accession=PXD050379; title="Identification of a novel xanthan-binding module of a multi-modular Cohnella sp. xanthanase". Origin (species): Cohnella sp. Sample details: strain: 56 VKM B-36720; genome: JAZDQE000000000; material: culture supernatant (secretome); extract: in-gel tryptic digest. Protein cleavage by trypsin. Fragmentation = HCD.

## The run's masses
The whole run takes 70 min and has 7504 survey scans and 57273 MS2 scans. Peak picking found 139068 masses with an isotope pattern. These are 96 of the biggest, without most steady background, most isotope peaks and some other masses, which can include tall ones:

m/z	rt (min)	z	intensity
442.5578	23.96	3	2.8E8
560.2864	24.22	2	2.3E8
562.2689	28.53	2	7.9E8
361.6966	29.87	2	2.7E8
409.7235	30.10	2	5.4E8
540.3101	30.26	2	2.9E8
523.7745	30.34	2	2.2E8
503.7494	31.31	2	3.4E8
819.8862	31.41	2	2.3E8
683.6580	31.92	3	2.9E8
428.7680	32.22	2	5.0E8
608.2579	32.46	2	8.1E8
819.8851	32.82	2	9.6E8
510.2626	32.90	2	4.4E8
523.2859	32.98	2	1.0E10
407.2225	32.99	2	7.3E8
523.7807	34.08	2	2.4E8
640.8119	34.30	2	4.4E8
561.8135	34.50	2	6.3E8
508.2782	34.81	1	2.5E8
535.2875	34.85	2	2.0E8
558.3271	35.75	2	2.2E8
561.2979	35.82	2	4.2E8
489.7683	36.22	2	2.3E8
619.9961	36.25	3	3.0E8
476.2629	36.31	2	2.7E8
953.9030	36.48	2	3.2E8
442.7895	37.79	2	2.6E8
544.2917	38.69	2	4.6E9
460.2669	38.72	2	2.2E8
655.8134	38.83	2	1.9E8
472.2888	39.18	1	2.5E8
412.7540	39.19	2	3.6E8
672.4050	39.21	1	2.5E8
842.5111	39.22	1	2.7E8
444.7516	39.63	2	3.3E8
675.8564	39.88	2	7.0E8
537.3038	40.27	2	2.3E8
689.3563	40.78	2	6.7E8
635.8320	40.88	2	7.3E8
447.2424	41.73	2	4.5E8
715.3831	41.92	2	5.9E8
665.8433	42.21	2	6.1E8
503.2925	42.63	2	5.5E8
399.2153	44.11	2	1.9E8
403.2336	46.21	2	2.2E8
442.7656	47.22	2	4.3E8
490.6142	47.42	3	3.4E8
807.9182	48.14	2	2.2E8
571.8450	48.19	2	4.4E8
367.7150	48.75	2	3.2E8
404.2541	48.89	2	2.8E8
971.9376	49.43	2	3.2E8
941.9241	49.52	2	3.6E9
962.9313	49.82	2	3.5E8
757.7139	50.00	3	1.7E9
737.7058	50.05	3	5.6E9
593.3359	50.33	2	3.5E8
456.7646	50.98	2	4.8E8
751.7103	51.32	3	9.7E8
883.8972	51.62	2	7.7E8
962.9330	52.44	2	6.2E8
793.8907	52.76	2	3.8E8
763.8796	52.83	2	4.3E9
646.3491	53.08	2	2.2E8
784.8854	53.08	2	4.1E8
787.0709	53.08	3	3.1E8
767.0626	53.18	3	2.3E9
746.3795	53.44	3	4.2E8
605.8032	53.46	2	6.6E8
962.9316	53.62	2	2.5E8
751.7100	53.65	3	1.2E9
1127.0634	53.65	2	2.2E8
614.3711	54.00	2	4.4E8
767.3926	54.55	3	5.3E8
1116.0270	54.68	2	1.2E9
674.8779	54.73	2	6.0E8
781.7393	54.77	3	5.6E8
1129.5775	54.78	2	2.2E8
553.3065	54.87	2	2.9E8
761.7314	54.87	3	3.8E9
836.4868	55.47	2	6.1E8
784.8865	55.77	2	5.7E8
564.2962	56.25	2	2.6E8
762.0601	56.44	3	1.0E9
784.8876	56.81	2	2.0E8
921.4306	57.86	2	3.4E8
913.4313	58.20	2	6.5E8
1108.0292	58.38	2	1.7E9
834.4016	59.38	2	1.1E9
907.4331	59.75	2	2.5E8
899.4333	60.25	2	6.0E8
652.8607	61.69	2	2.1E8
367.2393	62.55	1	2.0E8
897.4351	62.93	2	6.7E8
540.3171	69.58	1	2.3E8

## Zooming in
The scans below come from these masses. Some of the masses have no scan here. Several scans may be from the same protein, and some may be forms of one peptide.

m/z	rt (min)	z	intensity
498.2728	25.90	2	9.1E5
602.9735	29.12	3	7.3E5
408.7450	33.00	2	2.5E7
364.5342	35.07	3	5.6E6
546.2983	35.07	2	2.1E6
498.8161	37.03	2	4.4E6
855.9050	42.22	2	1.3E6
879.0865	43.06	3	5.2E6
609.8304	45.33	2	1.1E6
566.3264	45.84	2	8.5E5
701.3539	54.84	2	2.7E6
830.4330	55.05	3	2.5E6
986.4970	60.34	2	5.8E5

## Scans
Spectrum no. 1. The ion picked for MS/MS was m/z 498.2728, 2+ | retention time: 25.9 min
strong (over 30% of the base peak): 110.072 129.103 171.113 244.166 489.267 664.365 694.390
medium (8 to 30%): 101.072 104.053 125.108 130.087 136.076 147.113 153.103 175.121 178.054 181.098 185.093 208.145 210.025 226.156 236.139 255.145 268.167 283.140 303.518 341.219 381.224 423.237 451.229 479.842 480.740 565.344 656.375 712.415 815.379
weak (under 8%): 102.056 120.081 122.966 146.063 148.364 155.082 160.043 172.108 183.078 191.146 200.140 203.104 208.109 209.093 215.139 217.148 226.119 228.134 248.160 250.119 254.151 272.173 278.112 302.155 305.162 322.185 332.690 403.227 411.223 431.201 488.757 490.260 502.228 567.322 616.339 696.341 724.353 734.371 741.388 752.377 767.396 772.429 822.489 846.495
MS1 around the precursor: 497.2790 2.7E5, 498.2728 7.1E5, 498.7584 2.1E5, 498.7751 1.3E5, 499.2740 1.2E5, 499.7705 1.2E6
Best candidate: (+42.01)-MKEAIHPK 0.99
Protein: Large ribosomal subunit protein bL31 (rpmE, A0ABT6TSS8, Cohnella hashimotonis)
Assigned peaks: 102.06 (immonium E) | 104.05 (immonium M) | 110.07 (immonium H) | 129.10 (y(1)-H2O) | 130.09 (y(1)-NH3) | 146.06 (a(1)) | 147.11 (y(1)) | 226.16 (y(2)-H2O) | 244.17 (y(2)) | 302.16 (b(2)) | 381.22 (y(3)) | 403.23 (y(7)-NH3++) | 431.20 (b(3)) | 451.23 (internal EAIH) | 489.27 (precursor-H2O++) | 502.23 (b(4)) | 565.34 (y(5)) | 694.39 (y(6)) | 734.37 (b(6)-H2O) | 752.38 (b(6)) | 822.49 (y(7))

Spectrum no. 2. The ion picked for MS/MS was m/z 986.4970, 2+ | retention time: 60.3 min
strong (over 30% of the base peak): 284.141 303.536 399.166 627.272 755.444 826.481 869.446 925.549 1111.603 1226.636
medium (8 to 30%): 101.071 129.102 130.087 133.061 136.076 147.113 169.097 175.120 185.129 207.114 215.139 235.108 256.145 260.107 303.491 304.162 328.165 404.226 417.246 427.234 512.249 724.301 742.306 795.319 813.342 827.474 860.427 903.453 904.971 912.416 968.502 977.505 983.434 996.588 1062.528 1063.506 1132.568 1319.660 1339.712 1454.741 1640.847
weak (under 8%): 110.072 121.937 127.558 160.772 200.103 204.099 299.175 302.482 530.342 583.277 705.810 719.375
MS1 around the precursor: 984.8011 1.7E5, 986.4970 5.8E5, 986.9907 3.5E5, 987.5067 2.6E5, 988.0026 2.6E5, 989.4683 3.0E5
Best candidate: YAPWDLDDAVAPQILER 0.99
Protein: Putative agmatine deiminase (aguA, A0ABT6TQ00, Cohnella hashimotonis)
Assigned peaks: 101.07 (immonium Q) | 136.08 (immonium Y) | 169.10 (internal AP) | 175.12 (y(1)) | 207.11 (a(2)) | 235.11 (b(2)) | 256.15 (internal PW-CO) | 284.14 (internal PW) | 304.16 (y(2)) | 399.17 (internal PWD) | 417.25 (y(3)) | 512.25 (internal PWDL) | 719.38 (y(13)-NH3++) | 742.31 (internal PWDLDD) | 755.44 (y(6)) | 826.48 (y(7)) | 869.45 (y(15)++) | 904.97 (y(16)++) | 925.55 (y(8)) | 996.59 (y(9)) | 1111.60 (y(10)) | 1226.64 (y(11)) | 1339.71 (y(12)) | 1454.74 (y(13)) | 1640.85 (y(14))

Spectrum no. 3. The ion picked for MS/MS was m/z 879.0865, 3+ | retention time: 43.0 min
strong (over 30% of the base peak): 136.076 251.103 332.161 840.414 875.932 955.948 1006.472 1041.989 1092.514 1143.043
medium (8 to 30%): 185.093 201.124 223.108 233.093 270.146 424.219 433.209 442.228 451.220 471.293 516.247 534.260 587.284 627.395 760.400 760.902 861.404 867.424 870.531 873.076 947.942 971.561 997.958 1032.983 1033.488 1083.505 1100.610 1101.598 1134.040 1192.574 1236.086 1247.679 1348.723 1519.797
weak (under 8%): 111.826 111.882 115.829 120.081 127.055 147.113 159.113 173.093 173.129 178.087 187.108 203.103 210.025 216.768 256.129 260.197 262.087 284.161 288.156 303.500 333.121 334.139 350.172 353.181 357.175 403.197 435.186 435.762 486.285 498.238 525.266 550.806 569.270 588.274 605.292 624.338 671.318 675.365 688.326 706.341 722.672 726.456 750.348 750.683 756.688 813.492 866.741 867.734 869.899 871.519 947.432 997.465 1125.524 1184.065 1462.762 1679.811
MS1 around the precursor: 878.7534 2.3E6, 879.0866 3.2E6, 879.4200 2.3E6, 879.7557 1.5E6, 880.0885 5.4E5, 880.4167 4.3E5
Best candidate: YSVTTATC(+57.02)AC(+57.02)GNTFETGSVRPNIK at M+1 0.99
Protein: Large ribosomal subunit protein bL31 (rpmE, A0ABT6TSS8, Cohnella hashimotonis)
Assigned peaks: 120.08 (immonium F) | 136.08 (immonium Y) | 147.11 (y(1)) | 159.11 (internal SV-CO) | 173.09 (internal TA) | 173.13 (internal VT-CO) | 185.09 (internal TT-H2O) | 187.11 (internal SV) | 201.12 (internal VT) | 203.10 (internal TT) | 223.11 (a(2)) | 233.09 (b(2)-H2O) | 251.10 (b(2)) | 260.20 (y(2)) | 262.09 (internal TC(+57.02)) | 270.15 (internal SVT-H2O) | 288.16 (internal SVT) | 332.16 (b(3)-H2O) | 333.12 (internal ATC(+57.02)) | 350.17 (b(3)) | 433.21 (b(4)-H2O) | 435.19 (internal FETG) | 435.76 (y(8)++) | 451.22 (b(4)) | 471.29 (y(4)) | 486.29 (y(9)++) | 534.26 (b(5)-H2O) | 550.81 (y(10)++) | 605.29 (b(6)-H2O) | 624.34 (y(11)++) | 627.40 (y(5)) | 706.34 (b(7)-H2O) | 726.46 (y(6)) | 760.40 (y(14)++) | 760.90 (y(14)++ isotope) | 813.49 (y(7)) | 840.41 (y(15)++) | 867.42 (y(16)-NH3++) | 873.08 (precursor-NH3+++) | 875.93 (y(16)++) | 947.43 (y(17)-NH3++) | 955.95 (y(17)++) | 971.56 (y(9)) | 997.47 (y(18)-H2O++) | 997.96 (y(18)-NH3++) | 1006.47 (y(18)++) | 1032.98 (y(19)-H2O++) | 1033.49 (y(19)-H2O++ isotope) | 1041.99 (y(19)++) | 1083.51 (y(20)-H2O++) | 1092.51 (y(20)++) | 1100.61 (y(10)) | 1134.04 (y(21)-H2O++) | 1143.04 (y(21)++) | 1184.07 (y(22)-NH3++) | 1192.57 (y(22)++) | 1236.09 (y(23)++) | 1247.68 (y(11)) | 1348.72 (y(12)) | 1462.76 (y(13)) | 1519.80 (y(14)) | 1679.81 (y(15))

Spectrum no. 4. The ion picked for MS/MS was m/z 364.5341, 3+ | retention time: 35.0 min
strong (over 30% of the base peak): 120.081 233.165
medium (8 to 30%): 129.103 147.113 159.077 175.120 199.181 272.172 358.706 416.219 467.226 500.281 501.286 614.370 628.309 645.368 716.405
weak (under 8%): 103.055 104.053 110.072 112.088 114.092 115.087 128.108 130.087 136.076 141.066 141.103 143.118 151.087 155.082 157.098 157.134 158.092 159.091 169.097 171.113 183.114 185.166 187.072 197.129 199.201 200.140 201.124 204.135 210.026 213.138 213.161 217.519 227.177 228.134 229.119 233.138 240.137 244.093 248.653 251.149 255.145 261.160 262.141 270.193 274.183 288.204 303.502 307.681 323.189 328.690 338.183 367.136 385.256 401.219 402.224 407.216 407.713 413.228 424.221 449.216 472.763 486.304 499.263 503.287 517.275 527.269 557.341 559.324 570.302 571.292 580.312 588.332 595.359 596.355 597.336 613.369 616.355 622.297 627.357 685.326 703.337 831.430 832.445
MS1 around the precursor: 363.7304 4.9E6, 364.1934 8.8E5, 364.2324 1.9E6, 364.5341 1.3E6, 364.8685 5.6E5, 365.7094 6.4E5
Best candidate: FLDAGGRIDK 0.99
Protein: Large ribosomal subunit protein bL31 (rpmE, A0ABT6TSS8, Cohnella hashimotonis)
Assigned peaks: 112.09 (immonium R-NH3) | 120.08 (immonium F) | 129.10 (y(1)-H2O) | 130.09 (y(1)-NH3) | 147.11 (y(1)) | 159.08 (internal DA-CO) | 187.07 (internal DA) | 201.12 (internal LD-CO) | 229.12 (internal LD) | 233.17 (a(2)) | 244.09 (internal DAG) | 261.16 (b(2)) | 262.14 (y(2)) | 270.19 (internal RI) | 323.19 (y(6)++) | 358.71 (y(7)++) | 407.22 (b(8)-NH3++) | 416.22 (y(8)++) | 472.76 (y(9)++) | 627.36 (y(6)-H2O) | 645.37 (y(6)) | 716.41 (y(7)) | 831.43 (y(8))

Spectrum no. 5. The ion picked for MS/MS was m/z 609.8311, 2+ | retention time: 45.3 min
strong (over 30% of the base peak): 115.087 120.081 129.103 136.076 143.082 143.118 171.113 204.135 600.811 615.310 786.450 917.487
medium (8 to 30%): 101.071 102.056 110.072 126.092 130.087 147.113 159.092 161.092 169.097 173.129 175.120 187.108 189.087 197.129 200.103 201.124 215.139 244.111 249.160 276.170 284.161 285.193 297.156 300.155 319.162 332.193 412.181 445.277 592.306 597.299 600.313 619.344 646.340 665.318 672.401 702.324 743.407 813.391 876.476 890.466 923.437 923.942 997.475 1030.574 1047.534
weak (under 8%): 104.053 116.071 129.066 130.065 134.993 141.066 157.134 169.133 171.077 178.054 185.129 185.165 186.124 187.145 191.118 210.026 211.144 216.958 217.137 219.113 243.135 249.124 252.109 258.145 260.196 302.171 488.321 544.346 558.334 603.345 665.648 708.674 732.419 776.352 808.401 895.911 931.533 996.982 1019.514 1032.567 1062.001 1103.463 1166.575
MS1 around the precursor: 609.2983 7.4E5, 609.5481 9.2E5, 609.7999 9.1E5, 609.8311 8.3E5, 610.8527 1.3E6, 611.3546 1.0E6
Best candidate: STLMNQVIGQK 0.98
Protein: GTPase Era (era, A0ABT6TL13, Cohnella hashimotonis)
Assigned peaks: 101.07 (immonium Q) | 104.05 (immonium M) | 129.10 (y(1)-H2O) | 130.09 (y(1)-NH3) | 147.11 (y(1)) | 161.09 (a(2)) | 171.08 (b(2)-H2O) | 189.09 (b(2)) | 258.15 (y(2)-NH3) | 284.16 (b(3)-H2O) | 302.17 (b(3)) | 332.19 (y(3)) | 445.28 (y(4)) | 544.35 (y(5)) | 672.40 (y(6)) | 786.45 (y(7)) | 917.49 (y(8)) | 1030.57 (y(9))
Probably mixed in: AAGLEFGYHNHAFEFKPAQDGK, 4+, precursor 609.30. Ions: 143.08 (b(2)) | 200.10 (b(3)) | 204.14 (y(2)) | 319.16 (y(3)) | 615.31 (y(6)) | 743.41 (y(7)) | 1019.51 (y(9))

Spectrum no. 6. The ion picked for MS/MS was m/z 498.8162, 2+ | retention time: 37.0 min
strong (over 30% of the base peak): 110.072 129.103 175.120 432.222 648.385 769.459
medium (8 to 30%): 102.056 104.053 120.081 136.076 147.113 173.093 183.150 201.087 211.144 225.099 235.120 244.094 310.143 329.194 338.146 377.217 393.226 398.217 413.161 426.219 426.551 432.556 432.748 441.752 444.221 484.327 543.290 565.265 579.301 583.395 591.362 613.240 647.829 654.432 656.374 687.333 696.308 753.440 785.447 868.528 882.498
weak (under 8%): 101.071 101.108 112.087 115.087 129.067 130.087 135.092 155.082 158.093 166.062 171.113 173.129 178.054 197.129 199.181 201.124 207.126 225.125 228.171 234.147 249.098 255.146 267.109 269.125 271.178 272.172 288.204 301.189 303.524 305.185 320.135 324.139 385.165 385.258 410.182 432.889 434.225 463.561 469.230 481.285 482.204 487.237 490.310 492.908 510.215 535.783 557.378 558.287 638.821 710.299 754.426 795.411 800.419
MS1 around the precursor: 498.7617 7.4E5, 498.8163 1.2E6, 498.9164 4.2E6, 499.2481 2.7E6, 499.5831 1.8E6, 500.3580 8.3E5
Best candidate: KVDAVVIPR 0.99
Protein: Efflux RND transporter periplasmic adaptor subunit (KB449_16190, A0ABT6TI65, Cohnella hashimotonis)
Assigned peaks: 101.11 (a(1)) | 112.09 (immonium R-NH3) | 158.09 (y(1)-NH3) | 175.12 (y(1)) | 211.14 (b(2)-NH3) | 228.17 (b(2)) | 255.15 (y(2)-NH3) | 272.17 (y(2)) | 385.26 (y(3)) | 484.33 (y(4)) | 583.40 (y(5)) | 654.43 (y(6)) | 769.46 (y(7)) | 868.53 (y(8))

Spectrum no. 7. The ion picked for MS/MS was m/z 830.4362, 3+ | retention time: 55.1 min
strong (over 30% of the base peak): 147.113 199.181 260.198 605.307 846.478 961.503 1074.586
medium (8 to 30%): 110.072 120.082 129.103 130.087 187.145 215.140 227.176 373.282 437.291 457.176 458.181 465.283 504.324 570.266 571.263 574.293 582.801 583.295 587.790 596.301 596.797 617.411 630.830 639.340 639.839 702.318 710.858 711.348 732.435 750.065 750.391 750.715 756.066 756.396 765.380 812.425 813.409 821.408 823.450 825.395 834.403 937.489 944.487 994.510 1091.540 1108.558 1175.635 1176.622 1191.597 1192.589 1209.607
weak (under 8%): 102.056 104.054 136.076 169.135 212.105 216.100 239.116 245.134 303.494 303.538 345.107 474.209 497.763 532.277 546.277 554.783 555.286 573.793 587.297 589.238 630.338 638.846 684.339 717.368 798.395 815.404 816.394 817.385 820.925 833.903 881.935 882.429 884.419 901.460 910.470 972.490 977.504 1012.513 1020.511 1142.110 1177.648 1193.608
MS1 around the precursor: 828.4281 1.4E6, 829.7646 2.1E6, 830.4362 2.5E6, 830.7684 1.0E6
Best candidate: unidentified

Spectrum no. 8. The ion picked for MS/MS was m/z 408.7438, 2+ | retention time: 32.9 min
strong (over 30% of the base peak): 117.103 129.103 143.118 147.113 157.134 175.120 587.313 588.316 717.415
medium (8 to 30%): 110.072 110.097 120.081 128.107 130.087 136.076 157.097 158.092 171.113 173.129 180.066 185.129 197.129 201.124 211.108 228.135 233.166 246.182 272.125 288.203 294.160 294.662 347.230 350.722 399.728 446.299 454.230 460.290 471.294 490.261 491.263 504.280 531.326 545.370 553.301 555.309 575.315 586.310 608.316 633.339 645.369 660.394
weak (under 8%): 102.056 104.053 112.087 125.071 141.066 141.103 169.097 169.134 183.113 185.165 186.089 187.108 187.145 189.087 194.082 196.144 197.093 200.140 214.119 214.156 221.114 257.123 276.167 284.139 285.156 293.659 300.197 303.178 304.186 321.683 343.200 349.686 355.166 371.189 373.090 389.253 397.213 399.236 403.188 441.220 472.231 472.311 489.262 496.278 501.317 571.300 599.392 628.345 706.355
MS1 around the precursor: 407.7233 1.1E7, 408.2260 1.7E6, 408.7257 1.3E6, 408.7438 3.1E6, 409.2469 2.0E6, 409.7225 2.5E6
Best candidate: VGDVVSLK 0.90
Protein: RNA-binding protein YlmH (DFP98_10310, A0A3D9KKQ4, Cohnella phaseoli)
Assigned peaks: 129.10 (a(2)) | 130.09 (y(1)-NH3) | 147.11 (y(1)) | 157.10 (b(2)) | 272.13 (b(3)) | 347.23 (y(3)) | 446.30 (y(4)) | 545.37 (y(5)) | 660.39 (y(6)) | 717.42 (y(7))

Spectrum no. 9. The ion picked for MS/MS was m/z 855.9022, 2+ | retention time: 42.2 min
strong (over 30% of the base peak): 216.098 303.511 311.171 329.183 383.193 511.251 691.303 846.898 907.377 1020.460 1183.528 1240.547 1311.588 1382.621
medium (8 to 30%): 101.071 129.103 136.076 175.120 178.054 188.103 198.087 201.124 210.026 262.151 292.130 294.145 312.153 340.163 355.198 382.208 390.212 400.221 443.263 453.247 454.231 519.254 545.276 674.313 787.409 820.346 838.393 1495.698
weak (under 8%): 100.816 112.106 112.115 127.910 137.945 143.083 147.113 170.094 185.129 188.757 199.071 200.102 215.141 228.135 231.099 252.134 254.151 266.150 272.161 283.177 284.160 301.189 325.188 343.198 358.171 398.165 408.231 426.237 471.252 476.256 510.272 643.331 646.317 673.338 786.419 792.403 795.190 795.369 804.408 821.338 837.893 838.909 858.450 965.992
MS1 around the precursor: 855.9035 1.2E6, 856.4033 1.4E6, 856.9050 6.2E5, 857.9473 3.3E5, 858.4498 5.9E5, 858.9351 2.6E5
Best candidate: QSIAAGYLSEGDEQSR 0.99
Protein: Protein HflC (KB449_28490, A0ABT6TSJ6, Cohnella hashimotonis)
Assigned peaks: 101.07 (a(1)) | 136.08 (immonium Y) | 143.08 (internal AA) | 175.12 (y(1)) | 185.13 (internal IA) | 188.10 (a(2)) | 198.09 (b(2)-H2O) | 199.07 (b(2)-NH3) | 200.10 (internal AAG) | 201.12 (internal SI) | 216.10 (b(2)) | 254.15 (internal SIA-H2O) | 262.15 (y(2)) | 272.16 (internal SIA) | 292.13 (internal AGY) | 301.19 (a(3)) | 311.17 (b(3)-H2O) | 312.15 (b(3)-NH3) | 329.18 (b(3)) | 343.20 (internal SIAA) | 382.21 (b(4)-H2O) | 383.19 (b(4)-NH3) | 390.21 (y(3)) | 400.22 (b(4)) | 453.25 (b(5)-H2O) | 454.23 (b(5)-NH3) | 510.27 (b(6)-H2O) | 511.25 (b(6)-NH3) | 519.25 (y(4)) | 673.34 (b(7)-H2O) | 674.31 (b(7)-NH3) | 691.30 (y(6)) | 786.42 (b(8)-H2O) | 820.35 (y(7)) | 846.90 (precursor-H2O++) | 907.38 (y(8)) | 1020.46 (y(9)) | 1183.53 (y(10)) | 1240.55 (y(11)) | 1311.59 (y(12)) | 1382.62 (y(13)) | 1495.70 (y(14))

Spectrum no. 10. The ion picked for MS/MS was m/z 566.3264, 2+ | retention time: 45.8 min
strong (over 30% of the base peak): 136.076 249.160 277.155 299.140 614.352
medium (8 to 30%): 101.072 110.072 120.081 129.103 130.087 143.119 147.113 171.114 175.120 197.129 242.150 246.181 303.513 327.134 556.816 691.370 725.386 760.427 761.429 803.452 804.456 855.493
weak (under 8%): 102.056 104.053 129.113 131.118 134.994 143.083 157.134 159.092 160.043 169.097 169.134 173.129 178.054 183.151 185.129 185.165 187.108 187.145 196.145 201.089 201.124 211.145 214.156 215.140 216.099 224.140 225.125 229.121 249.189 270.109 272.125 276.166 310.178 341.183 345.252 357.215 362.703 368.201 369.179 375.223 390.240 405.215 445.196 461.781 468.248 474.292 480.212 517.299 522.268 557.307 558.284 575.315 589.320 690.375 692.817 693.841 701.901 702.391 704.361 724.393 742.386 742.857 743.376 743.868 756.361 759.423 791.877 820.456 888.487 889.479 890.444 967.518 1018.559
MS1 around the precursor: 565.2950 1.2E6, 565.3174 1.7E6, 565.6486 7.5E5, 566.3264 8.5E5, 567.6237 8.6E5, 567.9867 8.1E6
Best candidate: LYIQPGDVVK 0.99
Protein: Efflux RND transporter periplasmic adaptor subunit (KB449_16190, A0ABT6TI65, Cohnella hashimotonis)
Assigned peaks: 101.07 (immonium Q) | 129.10 (y(1)-H2O) | 130.09 (y(1)-NH3) | 136.08 (immonium Y) | 147.11 (y(1)) | 214.16 (internal IQ-CO) | 242.15 (internal IQ) | 246.18 (y(2)) | 249.16 (a(2)) | 270.11 (internal PGD) | 272.13 (internal GDV) | 277.16 (b(2)) | 345.25 (y(3)) | 362.70 (y(7)-H2O++) | 369.18 (internal PGDV) | 390.24 (b(3)) | 405.22 (internal YIQ) | 468.25 (internal PGDVV) | 517.30 (y(5)) | 614.35 (y(6)) | 725.39 (y(7)-NH3) | 855.49 (y(8)) | 967.52 (b(9)-H2O) | 1018.56 (y(9))

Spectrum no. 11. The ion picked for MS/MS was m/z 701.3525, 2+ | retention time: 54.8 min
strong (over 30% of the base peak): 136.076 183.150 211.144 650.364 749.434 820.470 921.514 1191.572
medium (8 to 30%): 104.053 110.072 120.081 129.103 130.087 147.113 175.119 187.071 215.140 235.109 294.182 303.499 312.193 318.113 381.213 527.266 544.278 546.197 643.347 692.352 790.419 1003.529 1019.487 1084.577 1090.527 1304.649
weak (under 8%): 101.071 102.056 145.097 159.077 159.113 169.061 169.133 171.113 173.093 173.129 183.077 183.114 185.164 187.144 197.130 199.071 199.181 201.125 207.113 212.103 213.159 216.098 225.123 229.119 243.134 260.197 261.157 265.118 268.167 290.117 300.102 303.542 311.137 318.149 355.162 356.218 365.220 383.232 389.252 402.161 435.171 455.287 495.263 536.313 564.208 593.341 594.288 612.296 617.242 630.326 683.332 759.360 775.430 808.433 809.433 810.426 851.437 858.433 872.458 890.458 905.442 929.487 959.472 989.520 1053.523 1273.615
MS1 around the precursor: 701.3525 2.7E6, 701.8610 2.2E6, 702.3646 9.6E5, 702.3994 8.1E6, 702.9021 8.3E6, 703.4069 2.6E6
Best candidate: EGMYTAVGGFLTR 0.90
Protein: MFS transporter (KB449_34255, A0ABT6TT75, Cohnella hashimotonis)
Assigned peaks: 102.06 (a(1)) | 104.05 (immonium M) | 120.08 (immonium F) | 136.08 (immonium Y) | 159.08 (a(2)) | 169.06 (b(2)-H2O) | 175.12 (y(1)) | 187.07 (b(2)) | 290.12 (a(3)) | 300.10 (b(3)-H2O) | 318.11 (b(3)) | 389.25 (y(3)) | 564.21 (b(5)-H2O) | 593.34 (y(5)) | 650.36 (y(6)) | 749.43 (y(7)) | 820.47 (y(8)) | 921.51 (y(9)) | 1084.58 (y(10))

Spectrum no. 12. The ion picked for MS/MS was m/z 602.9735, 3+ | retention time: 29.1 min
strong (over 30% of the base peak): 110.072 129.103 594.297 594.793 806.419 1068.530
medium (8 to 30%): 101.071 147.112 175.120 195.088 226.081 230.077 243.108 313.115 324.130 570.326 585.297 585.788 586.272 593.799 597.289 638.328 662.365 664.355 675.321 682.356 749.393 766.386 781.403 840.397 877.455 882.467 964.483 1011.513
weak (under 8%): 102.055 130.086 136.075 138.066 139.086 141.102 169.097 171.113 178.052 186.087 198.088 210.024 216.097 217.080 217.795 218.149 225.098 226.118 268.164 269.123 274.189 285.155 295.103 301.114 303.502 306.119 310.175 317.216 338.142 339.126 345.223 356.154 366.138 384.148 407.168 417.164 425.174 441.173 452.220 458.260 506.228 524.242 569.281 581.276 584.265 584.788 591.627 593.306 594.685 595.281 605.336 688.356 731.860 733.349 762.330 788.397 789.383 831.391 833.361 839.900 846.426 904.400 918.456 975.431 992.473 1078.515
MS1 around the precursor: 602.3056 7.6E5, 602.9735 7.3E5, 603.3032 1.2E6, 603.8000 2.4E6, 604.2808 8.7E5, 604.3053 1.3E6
Best candidate: KTDLPDENKQSVYNR 0.90
Protein: Protein HflC (KB449_28490, A0ABT6TSJ6, Cohnella hashimotonis)
Assigned peaks: 101.07 (immonium Q) | 102.06 (immonium E) | 136.08 (immonium Y) | 175.12 (y(1)) | 452.22 (y(3)) | 458.26 (b(4)) | 569.28 (y(9)++) | 585.30 (b(10)++) | 597.29 (precursor-NH3+++) | 638.33 (y(5)) | 675.32 (y(11)++) | 731.86 (y(12)++) | 766.39 (y(6)) | 789.38 (y(13)++) | 831.39 (y(14)-NH3++) | 839.90 (y(14)++) | 840.40 (y(14)++ isotope) | 877.46 (y(7)-NH3)

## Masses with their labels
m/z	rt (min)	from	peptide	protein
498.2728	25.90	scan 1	(+42.01)-MKEAIHPK	rpmE
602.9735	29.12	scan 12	KTDLPDENKQSVYNR	Protein HflC (A0ABT6TSJ6)
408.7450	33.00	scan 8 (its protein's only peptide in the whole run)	VGDVVSLK	RNA-binding protein YlmH (A0A3D9KKQ4) (rests on one peptide)
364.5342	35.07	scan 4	FLDAGGRIDK	rpmE
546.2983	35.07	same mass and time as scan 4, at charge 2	FLDAGGRIDK	rpmE
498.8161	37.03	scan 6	KVDAVVIPR	Efflux RND transporter periplasmic adaptor subunit (A0ABT6TI65)
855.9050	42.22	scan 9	QSIAAGYLSEGDEQSR	Protein HflC (A0ABT6TSJ6)
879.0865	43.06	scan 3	YSVTTATC(+57.02)AC(+57.02)GNTFETGSVRPNIK at M+1	rpmE
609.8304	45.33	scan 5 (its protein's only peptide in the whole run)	STLMNQVIGQK	era (rests on one peptide)
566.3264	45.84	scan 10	LYIQPGDVVK	Efflux RND transporter periplasmic adaptor subunit (A0ABT6TI65)
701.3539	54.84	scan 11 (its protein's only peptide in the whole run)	EGMYTAVGGFLTR	MFS transporter (A0ABT6TT75) (rests on one peptide)
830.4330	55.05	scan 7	unlabelled	-
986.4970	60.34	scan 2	YAPWDLDDAVAPQILER	aguA

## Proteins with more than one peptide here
- Scans 1, 3 and 4: 3 peptides of Large ribosomal subunit protein bL31 (rpmE, A0ABT6TSS8, Cohnella hashimotonis). These scans cover residues 1-32 and 49-58 of its 65 residues.
- Scans 6 and 10: 2 peptides of Efflux RND transporter periplasmic adaptor subunit (KB449_16190, A0ABT6TI65, Cohnella hashimotonis). These scans cover residues 104-113 and 308-316 of its 367 residues.
- Scans 9 and 12: 2 peptides of Protein HflC (KB449_28490, A0ABT6TSJ6, Cohnella hashimotonis). These scans cover residues 173-187 and 193-208 of its 290 residues.